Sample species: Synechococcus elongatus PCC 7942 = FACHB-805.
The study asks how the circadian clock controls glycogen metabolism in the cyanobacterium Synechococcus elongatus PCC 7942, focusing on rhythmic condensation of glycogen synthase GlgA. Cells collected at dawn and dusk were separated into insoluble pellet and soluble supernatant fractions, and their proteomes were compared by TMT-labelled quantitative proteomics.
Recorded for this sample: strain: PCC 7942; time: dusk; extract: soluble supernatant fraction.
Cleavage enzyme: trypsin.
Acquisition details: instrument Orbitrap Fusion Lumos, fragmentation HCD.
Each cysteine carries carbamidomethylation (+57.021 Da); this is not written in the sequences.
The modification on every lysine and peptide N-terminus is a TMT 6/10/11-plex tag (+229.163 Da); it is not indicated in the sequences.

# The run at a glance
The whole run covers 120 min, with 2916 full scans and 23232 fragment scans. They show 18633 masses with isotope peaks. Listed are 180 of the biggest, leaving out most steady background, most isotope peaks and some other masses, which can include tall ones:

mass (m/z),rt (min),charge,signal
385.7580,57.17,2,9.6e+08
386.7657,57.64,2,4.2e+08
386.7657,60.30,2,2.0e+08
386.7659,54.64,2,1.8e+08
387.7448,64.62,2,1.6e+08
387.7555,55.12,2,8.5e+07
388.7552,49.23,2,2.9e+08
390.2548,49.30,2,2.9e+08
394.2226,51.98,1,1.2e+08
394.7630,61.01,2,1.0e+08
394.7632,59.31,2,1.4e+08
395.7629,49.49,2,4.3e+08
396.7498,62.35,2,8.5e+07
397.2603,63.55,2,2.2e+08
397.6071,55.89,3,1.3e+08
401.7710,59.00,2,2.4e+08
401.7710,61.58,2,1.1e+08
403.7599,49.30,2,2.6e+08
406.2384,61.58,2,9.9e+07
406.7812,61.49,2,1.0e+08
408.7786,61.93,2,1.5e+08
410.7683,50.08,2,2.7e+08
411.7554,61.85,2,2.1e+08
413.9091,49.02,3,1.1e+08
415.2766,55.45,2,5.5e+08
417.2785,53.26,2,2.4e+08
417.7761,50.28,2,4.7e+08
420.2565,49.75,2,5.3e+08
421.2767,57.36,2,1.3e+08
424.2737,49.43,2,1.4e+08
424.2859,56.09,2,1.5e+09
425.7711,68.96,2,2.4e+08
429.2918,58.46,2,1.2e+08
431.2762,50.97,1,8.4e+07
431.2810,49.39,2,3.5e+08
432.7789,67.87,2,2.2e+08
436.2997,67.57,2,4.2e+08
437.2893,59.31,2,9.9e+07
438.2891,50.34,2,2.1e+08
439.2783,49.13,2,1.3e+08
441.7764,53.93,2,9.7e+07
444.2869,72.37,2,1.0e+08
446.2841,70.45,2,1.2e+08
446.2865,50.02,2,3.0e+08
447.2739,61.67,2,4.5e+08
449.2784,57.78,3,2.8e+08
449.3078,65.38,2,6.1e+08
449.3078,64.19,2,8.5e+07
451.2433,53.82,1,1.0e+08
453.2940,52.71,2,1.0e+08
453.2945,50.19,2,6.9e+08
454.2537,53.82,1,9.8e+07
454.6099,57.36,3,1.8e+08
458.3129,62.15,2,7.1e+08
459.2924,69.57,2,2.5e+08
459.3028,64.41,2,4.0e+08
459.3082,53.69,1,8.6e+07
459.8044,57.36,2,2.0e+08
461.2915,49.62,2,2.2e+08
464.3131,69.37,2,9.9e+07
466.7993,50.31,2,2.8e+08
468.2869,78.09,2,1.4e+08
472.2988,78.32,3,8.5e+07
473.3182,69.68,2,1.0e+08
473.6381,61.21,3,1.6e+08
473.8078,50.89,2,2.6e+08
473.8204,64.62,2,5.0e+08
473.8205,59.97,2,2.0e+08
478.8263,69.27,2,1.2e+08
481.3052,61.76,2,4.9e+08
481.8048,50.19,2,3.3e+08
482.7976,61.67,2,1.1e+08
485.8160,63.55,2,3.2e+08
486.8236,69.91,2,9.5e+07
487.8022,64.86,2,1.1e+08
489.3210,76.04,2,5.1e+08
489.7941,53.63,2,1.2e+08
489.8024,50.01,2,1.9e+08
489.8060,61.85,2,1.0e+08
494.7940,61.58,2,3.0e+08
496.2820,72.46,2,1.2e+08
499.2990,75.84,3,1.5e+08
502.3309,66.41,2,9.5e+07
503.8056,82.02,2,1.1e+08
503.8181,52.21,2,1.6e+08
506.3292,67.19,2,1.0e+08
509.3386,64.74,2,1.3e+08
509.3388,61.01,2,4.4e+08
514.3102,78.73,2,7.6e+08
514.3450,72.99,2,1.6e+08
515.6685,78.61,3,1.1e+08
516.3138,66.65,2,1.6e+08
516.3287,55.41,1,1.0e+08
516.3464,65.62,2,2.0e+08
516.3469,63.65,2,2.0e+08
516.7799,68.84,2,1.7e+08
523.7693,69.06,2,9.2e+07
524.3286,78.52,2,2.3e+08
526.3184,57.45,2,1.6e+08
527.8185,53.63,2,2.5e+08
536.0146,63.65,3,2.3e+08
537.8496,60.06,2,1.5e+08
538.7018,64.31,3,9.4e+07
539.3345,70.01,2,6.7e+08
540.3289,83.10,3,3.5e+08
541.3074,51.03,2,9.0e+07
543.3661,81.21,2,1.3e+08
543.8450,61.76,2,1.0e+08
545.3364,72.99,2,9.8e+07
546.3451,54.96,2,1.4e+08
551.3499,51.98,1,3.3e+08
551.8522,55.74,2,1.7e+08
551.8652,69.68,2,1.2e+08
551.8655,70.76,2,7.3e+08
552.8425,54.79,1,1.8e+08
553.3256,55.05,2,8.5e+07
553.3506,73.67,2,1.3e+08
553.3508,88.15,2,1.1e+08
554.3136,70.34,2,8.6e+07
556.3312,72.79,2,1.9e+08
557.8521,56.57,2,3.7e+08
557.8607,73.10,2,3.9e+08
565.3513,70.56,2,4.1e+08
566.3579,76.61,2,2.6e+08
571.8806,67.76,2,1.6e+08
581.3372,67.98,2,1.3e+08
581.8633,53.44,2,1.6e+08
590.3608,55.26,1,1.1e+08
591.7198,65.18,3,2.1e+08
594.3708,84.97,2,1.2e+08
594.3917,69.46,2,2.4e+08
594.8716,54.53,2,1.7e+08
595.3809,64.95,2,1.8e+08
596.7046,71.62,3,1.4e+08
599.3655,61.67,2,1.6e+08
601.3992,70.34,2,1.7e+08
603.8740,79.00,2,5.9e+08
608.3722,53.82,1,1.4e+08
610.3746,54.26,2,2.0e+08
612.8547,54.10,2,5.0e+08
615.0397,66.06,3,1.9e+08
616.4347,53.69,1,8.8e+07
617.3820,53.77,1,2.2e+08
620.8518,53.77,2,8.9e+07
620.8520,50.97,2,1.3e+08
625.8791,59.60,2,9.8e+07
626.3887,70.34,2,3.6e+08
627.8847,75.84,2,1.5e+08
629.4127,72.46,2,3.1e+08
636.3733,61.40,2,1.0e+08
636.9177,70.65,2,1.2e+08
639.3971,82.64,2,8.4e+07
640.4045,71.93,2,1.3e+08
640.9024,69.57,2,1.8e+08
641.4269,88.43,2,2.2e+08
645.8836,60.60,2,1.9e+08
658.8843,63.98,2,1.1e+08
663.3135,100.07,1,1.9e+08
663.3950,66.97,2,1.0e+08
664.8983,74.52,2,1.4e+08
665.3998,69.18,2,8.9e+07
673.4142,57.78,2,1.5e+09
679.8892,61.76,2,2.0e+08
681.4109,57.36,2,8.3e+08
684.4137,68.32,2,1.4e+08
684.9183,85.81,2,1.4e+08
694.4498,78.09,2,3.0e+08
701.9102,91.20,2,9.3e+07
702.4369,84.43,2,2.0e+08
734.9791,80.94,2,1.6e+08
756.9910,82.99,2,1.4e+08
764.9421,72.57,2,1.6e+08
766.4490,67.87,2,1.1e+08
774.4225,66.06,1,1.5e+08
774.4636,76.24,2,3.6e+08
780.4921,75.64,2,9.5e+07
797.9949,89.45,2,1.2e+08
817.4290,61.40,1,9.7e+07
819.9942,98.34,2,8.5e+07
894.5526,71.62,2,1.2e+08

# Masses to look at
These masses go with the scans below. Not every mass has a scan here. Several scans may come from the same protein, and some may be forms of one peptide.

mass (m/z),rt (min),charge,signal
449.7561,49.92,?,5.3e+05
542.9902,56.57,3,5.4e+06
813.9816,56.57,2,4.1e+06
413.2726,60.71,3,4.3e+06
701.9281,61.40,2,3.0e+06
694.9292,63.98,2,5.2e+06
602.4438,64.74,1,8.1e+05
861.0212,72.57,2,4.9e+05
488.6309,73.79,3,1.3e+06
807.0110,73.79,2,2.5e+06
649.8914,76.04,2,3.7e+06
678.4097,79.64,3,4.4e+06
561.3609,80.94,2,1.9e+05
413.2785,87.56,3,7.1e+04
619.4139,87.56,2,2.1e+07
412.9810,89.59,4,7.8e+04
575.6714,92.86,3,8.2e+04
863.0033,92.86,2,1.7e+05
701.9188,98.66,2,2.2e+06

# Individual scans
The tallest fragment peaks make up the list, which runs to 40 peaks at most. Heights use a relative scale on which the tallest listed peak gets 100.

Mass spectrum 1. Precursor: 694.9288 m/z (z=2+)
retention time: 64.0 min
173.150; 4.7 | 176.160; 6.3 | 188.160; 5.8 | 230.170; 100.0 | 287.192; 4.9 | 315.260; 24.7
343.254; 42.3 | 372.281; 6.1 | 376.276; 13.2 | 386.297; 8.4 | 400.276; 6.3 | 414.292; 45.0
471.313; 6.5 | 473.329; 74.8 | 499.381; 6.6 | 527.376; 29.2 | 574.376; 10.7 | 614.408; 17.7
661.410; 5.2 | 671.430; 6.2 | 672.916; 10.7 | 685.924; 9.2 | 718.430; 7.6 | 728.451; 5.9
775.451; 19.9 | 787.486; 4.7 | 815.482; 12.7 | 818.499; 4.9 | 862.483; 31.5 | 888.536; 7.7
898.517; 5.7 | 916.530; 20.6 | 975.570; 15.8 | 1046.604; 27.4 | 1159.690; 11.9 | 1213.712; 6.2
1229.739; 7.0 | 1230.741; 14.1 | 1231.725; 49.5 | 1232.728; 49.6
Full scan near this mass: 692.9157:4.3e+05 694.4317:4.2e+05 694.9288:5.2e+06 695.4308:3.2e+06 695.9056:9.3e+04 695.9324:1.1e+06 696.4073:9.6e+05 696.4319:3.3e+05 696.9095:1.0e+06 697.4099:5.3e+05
Hits:
  LALSGGSTPK - very strong, 99%
Identified fragments: cleaved tag = 230.170, y2 = 473.329, b2 = 414.292, b1 = 343.254, y7 = 862.483, b3 = 527.376, y9 = 1046.604, a1 = 315.260, b8 = 916.530, y6 = 775.451, b4 = 614.408, y8 = 975.570, y1 = 376.276, b7 = 815.482, y3 = 574.376, p-H2O^2+ = 685.924, a2 = 386.297, a8 = 888.536, y5 = 718.430, a3 = 499.381, b5 = 671.430, b6 = 728.451, b8-H2O = 898.517, y4 = 661.410, a7 = 787.486

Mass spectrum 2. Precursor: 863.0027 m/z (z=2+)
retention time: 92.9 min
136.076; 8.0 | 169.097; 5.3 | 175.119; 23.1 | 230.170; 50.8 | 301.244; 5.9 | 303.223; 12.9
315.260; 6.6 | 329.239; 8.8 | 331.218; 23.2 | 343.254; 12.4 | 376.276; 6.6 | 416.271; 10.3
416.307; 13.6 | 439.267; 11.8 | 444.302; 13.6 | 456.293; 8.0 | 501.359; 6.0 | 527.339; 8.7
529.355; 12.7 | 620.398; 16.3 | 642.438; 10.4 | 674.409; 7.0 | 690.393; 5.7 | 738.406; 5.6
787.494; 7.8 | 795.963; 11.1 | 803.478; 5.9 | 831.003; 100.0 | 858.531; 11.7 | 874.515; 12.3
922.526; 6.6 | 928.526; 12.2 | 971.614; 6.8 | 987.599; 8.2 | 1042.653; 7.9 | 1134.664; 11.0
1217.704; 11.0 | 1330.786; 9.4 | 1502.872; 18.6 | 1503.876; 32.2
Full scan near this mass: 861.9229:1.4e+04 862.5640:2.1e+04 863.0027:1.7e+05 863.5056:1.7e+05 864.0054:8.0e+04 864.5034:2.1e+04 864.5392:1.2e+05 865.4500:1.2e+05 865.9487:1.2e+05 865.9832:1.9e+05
Hits:
  TLM(ox)FLAIAYPALR - very strong, 99%
Identified fragments: p-CH4SO^2+ = 831.003, cleaved tag = 230.170, b1 = 331.218, y1 = 175.119, b2 = 444.302, a2 = 416.307, a1 = 303.223, y8 = 874.515, y4-NH3 = 439.267, b6-CH4SO = 858.531, y11-CH4SO = 1217.704, y10 = 1134.664, y12-CH4SO = 1330.786, b3-CH4SO = 527.339, y9 = 987.599, y4 = 456.293, imm Y = 136.076, b8-CH4SO = 1042.653, b5-CH4SO = 787.494, b4-CH4SO = 674.409, b7-CH4SO = 971.614, b6 = 922.526, y7 = 803.478, y6 = 690.393, b4 = 738.406

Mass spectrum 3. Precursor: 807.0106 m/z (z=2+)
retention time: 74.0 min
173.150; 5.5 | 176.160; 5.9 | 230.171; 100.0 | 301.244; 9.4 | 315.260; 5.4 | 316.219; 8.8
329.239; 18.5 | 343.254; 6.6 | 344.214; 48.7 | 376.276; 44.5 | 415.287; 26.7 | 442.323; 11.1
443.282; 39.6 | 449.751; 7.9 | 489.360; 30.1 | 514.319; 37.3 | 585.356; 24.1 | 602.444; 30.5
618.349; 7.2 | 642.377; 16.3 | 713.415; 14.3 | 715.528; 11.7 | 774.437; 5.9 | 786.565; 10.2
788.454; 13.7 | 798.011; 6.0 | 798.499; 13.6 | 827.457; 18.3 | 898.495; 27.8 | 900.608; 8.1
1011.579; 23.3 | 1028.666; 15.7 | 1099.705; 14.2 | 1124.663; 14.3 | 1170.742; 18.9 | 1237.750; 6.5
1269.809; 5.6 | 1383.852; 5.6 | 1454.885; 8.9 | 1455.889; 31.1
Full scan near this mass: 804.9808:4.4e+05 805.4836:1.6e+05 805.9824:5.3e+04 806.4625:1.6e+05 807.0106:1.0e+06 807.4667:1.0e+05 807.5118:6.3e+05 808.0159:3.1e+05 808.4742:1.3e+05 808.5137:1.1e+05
Hits:
  NVAAGANAILLK - very strong, 99%
Identified fragments: cleaved tag = 230.171, b1 = 344.214, y1 = 376.276, b2 = 443.282, b3 = 514.319, y3 = 602.444, y2 = 489.360, b8 = 898.495, a2 = 415.287, b4 = 585.356, b9 = 1011.579, y10 = 1170.742, b7 = 827.457, b5 = 642.377, y8 = 1028.666, b6 = 713.415, b10 = 1124.663, y9 = 1099.705, p-NH3^2+ = 798.499, y4 = 715.528, y5 = 786.565, a1 = 316.219, y6 = 900.608, b11 = 1237.750, p-H2O^2+ = 798.011, y11 = 1269.809

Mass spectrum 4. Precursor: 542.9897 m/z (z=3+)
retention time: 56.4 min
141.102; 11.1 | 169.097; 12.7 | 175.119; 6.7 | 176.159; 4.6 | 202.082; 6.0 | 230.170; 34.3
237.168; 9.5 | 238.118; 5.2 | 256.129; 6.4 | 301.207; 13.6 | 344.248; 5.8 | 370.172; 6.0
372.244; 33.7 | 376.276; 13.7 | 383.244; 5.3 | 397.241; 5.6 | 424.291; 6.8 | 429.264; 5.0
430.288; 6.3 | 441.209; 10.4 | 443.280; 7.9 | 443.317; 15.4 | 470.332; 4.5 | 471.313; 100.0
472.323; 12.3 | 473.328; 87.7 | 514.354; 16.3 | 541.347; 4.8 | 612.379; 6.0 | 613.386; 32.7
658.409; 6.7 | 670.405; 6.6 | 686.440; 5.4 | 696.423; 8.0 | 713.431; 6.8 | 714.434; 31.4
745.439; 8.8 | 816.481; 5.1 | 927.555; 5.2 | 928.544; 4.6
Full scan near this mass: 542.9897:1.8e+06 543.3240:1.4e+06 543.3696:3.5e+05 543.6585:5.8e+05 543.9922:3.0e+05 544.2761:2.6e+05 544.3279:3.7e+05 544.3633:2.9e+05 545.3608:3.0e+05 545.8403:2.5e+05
Hits:
  AAVAATPASNAPK - very strong, 99%
Identified fragments: b3 = 471.313, y2 = 473.328, cleaved tag = 230.170, b2 = 372.244, b5 = 613.386, b6 = 714.434, a3 = 443.317, y1 = 376.276, b1 = 301.207, internal PA = 169.097, b3 13C = 472.323, internal PA-CO = 141.102, internal PASNA = 441.209, y2^2+ = 237.168, y5 = 745.439, b6-H2O = 696.423, y4 = 658.409, internal PAS = 256.129, internal SN = 202.082, internal PASN = 370.172, a2 = 344.248, a6 = 686.440, internal PAS-H2O = 238.118, y6 = 816.481

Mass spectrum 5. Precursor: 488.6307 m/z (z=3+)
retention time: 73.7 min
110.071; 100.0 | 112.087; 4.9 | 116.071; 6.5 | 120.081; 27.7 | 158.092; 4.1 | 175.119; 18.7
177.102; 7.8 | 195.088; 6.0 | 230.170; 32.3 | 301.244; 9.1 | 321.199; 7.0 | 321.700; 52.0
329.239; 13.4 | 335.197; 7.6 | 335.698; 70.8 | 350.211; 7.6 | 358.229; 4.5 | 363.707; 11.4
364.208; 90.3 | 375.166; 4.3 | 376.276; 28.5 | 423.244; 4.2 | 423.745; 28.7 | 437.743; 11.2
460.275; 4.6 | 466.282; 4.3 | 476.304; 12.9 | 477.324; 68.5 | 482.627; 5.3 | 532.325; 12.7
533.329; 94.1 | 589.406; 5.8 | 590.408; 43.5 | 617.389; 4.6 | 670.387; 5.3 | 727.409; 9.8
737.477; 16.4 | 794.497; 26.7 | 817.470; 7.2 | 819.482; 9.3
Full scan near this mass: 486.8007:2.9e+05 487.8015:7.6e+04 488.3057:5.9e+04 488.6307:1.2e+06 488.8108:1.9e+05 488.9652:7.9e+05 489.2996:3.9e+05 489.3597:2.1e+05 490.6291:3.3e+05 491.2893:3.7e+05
Hits:
  VFGHGFLTK - very strong, 99%
Identified fragments: imm H = 110.071, b3 = 533.329, b5^2+ = 364.208, b4^2+ = 335.698, y2 = 477.324, y3 = 590.408, cleaved tag = 230.170, y1 = 376.276, imm F = 120.081, y5 = 794.497, y4 = 737.477, b1 = 329.239, b2 = 476.304, b6^2+ = 437.743, b5 = 727.409, a1 = 301.244, internal GH = 195.088, p-H2O^3+ = 482.627, b4 = 670.387, y6^2+ = 466.282

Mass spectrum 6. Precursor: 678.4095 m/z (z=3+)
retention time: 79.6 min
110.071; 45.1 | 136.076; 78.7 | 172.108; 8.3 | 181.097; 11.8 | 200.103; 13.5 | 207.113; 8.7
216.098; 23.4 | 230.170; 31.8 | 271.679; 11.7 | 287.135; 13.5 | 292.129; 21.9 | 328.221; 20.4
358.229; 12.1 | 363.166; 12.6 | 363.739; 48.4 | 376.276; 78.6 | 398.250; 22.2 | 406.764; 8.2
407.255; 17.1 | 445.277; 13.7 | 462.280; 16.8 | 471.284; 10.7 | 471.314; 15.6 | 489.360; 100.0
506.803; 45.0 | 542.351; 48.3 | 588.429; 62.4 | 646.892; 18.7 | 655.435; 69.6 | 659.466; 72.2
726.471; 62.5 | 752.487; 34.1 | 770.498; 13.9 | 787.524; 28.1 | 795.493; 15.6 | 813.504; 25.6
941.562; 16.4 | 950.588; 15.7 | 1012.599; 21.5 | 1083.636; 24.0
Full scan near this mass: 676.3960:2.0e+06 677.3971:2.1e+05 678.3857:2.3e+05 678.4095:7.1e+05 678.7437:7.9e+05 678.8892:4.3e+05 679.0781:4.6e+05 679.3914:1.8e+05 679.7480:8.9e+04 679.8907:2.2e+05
Hits:
  QIALASQAAYQAVLK - very strong, 99%
Identified fragments: y2 = 489.360, imm Y = 136.076, y1 = 376.276, y4 = 659.466, b4 = 655.435, b5 = 726.471, y3 = 588.429, b3 = 542.351, cleaved tag = 230.170, y5 = 787.524, b6 = 813.504, b9 = 1083.636, internal SQ = 216.098, internal YQ = 292.129, b8 = 1012.599, b7 = 941.562, y6 = 950.588, b2 = 471.314, b6-H2O = 795.493, y5-NH3 = 770.498, internal QA = 200.103, internal ASQ = 287.135, internal AYQ = 363.166, b1 = 358.229, internal QA-CO = 172.108

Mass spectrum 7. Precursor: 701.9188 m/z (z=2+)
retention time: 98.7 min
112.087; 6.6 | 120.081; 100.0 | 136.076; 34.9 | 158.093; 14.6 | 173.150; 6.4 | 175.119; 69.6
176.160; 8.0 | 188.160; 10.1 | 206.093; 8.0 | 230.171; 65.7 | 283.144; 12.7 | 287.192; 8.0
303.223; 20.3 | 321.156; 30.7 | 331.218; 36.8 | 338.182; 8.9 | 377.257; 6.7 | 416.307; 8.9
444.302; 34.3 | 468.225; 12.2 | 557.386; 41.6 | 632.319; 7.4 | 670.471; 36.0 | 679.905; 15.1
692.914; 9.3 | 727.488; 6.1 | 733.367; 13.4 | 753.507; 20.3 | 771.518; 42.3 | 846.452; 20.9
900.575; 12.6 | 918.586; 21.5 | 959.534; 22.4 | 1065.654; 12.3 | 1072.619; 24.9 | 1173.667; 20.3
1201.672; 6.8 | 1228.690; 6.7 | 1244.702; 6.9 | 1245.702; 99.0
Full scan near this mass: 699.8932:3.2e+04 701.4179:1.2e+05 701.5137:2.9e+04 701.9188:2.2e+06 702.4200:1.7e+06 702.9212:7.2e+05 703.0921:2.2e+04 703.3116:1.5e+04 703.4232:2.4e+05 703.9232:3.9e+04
Hits:
  TLLLTFFYR - very strong, 99%
Identified fragments: imm F = 120.081, y1 = 175.119, cleaved tag = 230.171, b5 = 771.518, b3 = 557.386, b1 = 331.218, b4 = 670.471, imm Y = 136.076, b2 = 444.302, y2-NH3 = 321.156, y8 = 1072.619, y7 = 959.534, b6 = 918.586, y6 = 846.452, a1 = 303.223, b5-H2O = 753.507, y1-NH3 = 158.093, y5 = 733.367, b6-H2O = 900.575, b7 = 1065.654, y3-NH3 = 468.225, p-H2O^2+ = 692.914, y2 = 338.182, a2 = 416.307, y4 = 632.319, imm R-NH3 = 112.087

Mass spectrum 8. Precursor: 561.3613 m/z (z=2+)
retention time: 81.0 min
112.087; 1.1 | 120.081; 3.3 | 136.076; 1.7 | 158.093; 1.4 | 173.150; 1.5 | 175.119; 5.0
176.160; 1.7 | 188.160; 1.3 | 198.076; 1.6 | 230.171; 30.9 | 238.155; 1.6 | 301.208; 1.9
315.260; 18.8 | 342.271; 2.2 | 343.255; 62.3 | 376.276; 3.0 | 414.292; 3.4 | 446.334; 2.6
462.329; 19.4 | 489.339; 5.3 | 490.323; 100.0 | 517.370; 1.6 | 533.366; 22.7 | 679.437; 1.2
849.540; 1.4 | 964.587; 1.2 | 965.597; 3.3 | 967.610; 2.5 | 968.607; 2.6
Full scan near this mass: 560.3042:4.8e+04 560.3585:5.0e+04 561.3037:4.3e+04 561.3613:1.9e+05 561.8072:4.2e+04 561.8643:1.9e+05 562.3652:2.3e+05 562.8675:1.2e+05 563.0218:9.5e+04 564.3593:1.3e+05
Hits: unknown

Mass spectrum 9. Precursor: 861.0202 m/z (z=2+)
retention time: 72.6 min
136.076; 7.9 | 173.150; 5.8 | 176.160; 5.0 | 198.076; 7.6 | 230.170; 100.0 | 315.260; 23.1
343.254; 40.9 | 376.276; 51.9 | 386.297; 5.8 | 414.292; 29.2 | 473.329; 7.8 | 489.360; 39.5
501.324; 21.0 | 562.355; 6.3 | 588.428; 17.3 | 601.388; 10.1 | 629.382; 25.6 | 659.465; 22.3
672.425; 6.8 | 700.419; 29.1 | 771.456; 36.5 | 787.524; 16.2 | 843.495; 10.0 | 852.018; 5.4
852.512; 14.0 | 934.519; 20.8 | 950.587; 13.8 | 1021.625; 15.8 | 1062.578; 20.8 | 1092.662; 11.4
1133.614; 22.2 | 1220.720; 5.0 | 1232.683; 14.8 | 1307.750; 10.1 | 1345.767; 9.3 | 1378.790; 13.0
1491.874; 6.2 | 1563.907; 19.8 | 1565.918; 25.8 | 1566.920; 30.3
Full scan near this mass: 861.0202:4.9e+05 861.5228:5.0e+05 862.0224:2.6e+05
Compared with scan 6, the neutral mass is about 312.18 Da lighter. The peaks in common include that scan's y1, y2, y3, y4, y5 and y6. Moved by the same mass: scan 6's b4 to 343.254 (b1 here), b5 to 414.292 (b2 here), b6 to 501.324 (b3 here), b7 to 629.382 (b4 here), b8 to 700.419 (b5 here).
Hits:
  LASQAAYQAVLK - very strong, 99%
Identified fragments: cleaved tag = 230.170, y1 = 376.276, b1 = 343.254, y2 = 489.360, b6 = 771.456, b2 = 414.292, b5 = 700.419, b4 = 629.382, a1 = 315.260, y4 = 659.465, b9 = 1133.614, b3 = 501.324, b7 = 934.519, b8 = 1062.578, y3 = 588.428, y5 = 787.524, y7 = 1021.625, b10 = 1232.683, p-NH3^2+ = 852.512, y6 = 950.587, y11 = 1378.790, y8 = 1092.662, a4 = 601.388, y10 = 1307.750, b11 = 1345.767, imm Y = 136.076, a3 = 473.329, a5 = 672.425, a2 = 386.297, p-H2O^2+ = 852.018, y9 = 1220.720

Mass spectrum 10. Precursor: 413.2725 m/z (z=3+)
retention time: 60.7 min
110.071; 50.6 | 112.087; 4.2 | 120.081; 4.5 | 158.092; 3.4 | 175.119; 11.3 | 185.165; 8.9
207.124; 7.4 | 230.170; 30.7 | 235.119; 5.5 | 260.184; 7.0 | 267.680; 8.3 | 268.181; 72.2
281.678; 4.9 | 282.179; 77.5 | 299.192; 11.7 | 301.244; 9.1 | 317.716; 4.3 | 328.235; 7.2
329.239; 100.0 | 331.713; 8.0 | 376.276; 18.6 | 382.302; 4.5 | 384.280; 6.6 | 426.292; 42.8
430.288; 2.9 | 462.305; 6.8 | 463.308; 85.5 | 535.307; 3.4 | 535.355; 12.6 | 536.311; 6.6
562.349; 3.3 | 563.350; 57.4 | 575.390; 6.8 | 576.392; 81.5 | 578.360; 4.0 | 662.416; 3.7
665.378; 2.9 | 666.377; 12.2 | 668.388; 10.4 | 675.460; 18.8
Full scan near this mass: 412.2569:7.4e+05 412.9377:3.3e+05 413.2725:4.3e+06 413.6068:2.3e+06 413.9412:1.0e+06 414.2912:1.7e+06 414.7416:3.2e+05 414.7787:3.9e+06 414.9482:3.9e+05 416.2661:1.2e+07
Hits:
  VPHVISK - very strong, 99%
Identified fragments: b1 = 329.239, y2 = 463.308, y3 = 576.392, b3^2+ = 282.179, b3 = 563.350, imm H = 110.071, b2 = 426.292, cleaved tag = 230.170, y4 = 675.460, y1 = 376.276, a3 = 535.355, a1 = 301.244, b4^2+ = 331.713, internal PH-CO = 207.124, internal PH = 235.119, b4 = 662.416

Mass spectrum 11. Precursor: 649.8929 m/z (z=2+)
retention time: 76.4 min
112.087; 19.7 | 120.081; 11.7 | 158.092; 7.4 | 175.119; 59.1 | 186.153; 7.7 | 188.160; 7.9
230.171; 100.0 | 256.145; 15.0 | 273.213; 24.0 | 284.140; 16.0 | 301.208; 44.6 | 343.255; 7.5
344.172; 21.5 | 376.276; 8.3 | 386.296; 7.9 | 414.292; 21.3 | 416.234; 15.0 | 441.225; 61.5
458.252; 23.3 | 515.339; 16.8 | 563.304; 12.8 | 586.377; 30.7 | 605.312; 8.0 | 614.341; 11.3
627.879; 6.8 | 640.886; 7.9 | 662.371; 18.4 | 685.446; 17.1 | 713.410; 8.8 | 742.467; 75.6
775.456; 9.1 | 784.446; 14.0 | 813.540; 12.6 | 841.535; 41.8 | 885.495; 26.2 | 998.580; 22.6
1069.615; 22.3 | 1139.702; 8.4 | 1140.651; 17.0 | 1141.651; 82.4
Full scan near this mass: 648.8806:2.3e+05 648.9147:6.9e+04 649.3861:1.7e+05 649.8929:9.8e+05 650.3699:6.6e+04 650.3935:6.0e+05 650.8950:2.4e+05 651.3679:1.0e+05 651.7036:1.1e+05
Hits:
  ALTAVGVPWR - very strong, 99%
Identified fragments: cleaved tag = 230.171, b6 = 742.467, y3-NH3 = 441.225, y1 = 175.119, b1 = 301.208, b7 = 841.535, b4 = 586.377, y8 = 885.495, a1 = 273.213, y3 = 458.252, y9 = 998.580, y2-NH3 = 344.172, b2 = 414.292, imm R-NH3 = 112.087, b5 = 685.446, b3 = 515.339, internal PW = 284.140, internal PW-CO = 256.145, y7 = 784.446, a7 = 813.540, y5 = 614.341, y6 = 713.410, p-H2O^2+ = 640.886, a2 = 386.296, y1-NH3 = 158.092

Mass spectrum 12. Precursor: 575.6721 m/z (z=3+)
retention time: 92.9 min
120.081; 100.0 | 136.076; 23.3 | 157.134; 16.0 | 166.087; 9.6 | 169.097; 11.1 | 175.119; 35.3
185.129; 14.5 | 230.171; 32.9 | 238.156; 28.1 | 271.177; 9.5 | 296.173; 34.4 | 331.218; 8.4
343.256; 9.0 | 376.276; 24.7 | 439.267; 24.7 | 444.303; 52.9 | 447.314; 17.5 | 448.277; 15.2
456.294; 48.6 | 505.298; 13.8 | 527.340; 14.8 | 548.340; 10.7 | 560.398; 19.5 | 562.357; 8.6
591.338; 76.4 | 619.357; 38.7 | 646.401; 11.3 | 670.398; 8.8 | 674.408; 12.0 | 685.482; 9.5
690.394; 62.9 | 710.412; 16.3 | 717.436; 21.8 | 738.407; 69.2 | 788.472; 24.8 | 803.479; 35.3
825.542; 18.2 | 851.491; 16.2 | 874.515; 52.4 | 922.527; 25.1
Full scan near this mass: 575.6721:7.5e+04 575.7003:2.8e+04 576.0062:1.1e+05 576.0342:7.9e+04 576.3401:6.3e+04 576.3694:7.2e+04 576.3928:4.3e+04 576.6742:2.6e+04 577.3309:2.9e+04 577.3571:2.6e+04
Same neutral mass as scan 2, at another charge and at about the same time. Recurring here: that scan's b2, b4, b6, y1, y4, y6, y7 and y8.
Hits:
  TLM(ox)FLAIAYPALR - very strong, 99%
Identified fragments: imm F = 120.081, b3 = 591.338, b4 = 738.407, y6 = 690.394, b2 = 444.303, y8 = 874.515, y4 = 456.294, y5 = 619.357, y7 = 803.479, y1 = 175.119, cleaved tag = 230.171, b6 = 922.527, y4-NH3 = 439.267, imm Y = 136.076, a4 = 710.412, b5 = 851.491, internal LA-CO = 157.134, b3-CH4SO = 527.340, internal LA = 185.129, b4-CH4SO = 674.408, internal PA = 169.097, y2-NH3 = 271.177, b1 = 331.218

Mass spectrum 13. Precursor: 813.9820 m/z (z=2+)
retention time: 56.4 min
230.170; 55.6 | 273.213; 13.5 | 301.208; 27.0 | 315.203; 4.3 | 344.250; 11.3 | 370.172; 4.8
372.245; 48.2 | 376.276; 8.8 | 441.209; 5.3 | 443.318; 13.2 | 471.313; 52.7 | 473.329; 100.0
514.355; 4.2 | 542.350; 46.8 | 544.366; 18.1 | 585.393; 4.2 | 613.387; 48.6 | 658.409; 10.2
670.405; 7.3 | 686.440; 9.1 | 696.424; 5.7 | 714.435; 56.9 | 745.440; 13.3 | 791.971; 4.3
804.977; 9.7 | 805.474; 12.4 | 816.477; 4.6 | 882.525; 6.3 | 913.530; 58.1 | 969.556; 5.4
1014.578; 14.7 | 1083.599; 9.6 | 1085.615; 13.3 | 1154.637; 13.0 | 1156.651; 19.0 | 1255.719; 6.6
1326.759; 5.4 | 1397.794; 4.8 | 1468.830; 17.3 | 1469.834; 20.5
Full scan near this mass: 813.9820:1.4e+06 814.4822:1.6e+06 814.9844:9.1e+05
The same neutral mass as scan 4, at another charge and at about the same time. The peaks in common include scan 4's b3, b5, b6, y1, y2, y4, y5 and y6.
Hits:
  AAVAATPASNAPK - very strong, 99%
Identified fragments: y2 = 473.329, y7 = 913.530, b6 = 714.435, cleaved tag = 230.170, b3 = 471.313, b5 = 613.387, b2 = 372.245, b4 = 542.350, b1 = 301.208, y10 = 1156.651, y3 = 544.366, y8 = 1014.578, a1 = 273.213, y9 = 1085.615, y5 = 745.440, a3 = 443.318, b11 = 1154.637, p-NH3^2+ = 805.474, a2 = 344.250, y4 = 658.409, p-H2O^2+ = 804.977, b10 = 1083.599, a6 = 686.440, y1 = 376.276, y11 = 1255.719, b8 = 882.525, b6-H2O = 696.424, b9 = 969.556, y12 = 1326.759, internal PASNA = 441.209, internal PASN = 370.172, y6 = 816.477, a5 = 585.393, a4 = 514.355

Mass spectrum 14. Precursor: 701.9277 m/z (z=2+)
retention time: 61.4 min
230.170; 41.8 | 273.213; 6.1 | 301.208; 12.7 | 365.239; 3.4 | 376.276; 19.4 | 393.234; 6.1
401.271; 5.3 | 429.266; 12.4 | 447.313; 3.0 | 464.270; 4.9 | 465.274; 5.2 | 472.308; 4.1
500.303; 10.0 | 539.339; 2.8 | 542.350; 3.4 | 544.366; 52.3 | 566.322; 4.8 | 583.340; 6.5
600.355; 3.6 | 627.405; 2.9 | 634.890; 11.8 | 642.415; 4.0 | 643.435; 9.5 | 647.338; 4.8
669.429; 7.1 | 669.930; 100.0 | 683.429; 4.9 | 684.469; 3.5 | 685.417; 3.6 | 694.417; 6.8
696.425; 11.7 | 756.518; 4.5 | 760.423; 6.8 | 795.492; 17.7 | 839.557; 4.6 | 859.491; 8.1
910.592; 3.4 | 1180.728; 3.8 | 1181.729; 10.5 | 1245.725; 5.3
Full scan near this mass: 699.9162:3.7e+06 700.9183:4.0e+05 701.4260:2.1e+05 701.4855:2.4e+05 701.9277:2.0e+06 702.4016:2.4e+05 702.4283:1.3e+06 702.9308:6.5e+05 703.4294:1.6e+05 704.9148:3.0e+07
Hits:
  AQAM(ox)LVPAK - very strong, 99%
Identified fragments: p-CH4SO^2+ = 669.930, y3 = 544.366, cleaved tag = 230.170, y1 = 376.276, b6-CH4SO = 795.492, b1 = 301.208, b2 = 429.266, b5-CH4SO = 696.425, b3 = 500.303, y4 = 643.435, b6 = 859.491, b5 = 760.423, b4-CH4SO = 583.340, a1 = 273.213, a2 = 401.271, b4 = 647.338, y6-CH4SO = 839.557, y5 = 756.518, a3 = 472.308, y7-CH4SO = 910.592, y2 = 447.313

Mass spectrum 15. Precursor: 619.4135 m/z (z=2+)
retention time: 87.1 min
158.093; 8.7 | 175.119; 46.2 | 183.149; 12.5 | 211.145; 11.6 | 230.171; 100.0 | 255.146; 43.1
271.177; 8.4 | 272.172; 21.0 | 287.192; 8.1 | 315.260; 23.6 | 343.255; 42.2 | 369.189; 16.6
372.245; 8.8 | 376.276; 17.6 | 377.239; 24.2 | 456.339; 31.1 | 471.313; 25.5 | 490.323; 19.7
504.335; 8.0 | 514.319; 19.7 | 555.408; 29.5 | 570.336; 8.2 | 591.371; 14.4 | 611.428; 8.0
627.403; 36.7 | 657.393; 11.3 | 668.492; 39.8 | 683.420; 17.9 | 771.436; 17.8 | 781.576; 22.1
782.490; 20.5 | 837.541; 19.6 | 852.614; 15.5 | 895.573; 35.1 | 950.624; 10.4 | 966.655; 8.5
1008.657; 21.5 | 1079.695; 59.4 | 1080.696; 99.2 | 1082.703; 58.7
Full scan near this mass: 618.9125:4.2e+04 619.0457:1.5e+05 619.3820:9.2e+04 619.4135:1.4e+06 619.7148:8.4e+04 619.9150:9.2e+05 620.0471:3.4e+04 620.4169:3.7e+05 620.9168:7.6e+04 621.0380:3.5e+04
Hits:
  LLVLLANPR - very strong, 99%
Identified fragments: cleaved tag = 230.171, y1 = 175.119, y2-NH3 = 255.146, b1 = 343.255, b4 = 668.492, y8 = 895.573, b2 = 456.339, b3 = 555.408, a1 = 315.260, b5 = 781.576, y2 = 272.172, y7 = 782.490, y6 = 683.420, y3-NH3 = 369.189, b6 = 852.614, y1-NH3 = 158.093, b7 = 966.655, y5 = 570.336

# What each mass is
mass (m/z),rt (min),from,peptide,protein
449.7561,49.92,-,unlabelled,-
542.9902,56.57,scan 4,AAVAATPASNAPK,Methyl-accepting chemotaxis sensory transducer (Q31PH4)
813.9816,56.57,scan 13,AAVAATPASNAPK,Methyl-accepting chemotaxis sensory transducer (Q31PH4)
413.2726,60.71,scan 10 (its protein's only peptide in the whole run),VPHVISK,TrkA family potassium uptake protein (Q31PA8) (rests on one peptide)
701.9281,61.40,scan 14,AQAM(ox)LVPAK,msrA
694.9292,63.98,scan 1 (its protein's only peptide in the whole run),LALSGGSTPK,pgl (rests on one peptide)
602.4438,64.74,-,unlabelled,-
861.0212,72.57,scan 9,LASQAAYQAVLK,msrA
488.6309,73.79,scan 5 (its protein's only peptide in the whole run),VFGHGFLTK,metG (rests on one peptide)
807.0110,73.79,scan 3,NVAAGANAILLK,groEL
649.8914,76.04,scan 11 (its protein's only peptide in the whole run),ALTAVGVPWR,threonine-phosphate decarboxylase (Q31P80) (rests on one peptide)
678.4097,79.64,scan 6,QIALASQAAYQAVLK,msrA
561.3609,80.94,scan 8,unlabelled,-
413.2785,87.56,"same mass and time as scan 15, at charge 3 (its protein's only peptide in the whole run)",LLVLLANPR,CBS (Q31MV1) (rests on one peptide)
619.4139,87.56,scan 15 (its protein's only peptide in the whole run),LLVLLANPR,CBS (Q31MV1) (rests on one peptide)
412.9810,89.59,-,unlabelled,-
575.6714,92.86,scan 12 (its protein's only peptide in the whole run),TLM(ox)FLAIAYPALR,secD (rests on one peptide)
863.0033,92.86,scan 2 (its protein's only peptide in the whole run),TLM(ox)FLAIAYPALR,secD (rests on one peptide)
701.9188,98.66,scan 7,TLLLTFFYR,DNA gyrase subunit B (Q8GIT7)

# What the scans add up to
- Scans 6, 9 and 14: 3 peptides of Peptide methionine sulfoxide reductase MsrA (msrA, Q31LV2). These scans cover residues 22-30 and 151-165 of its 246 residues.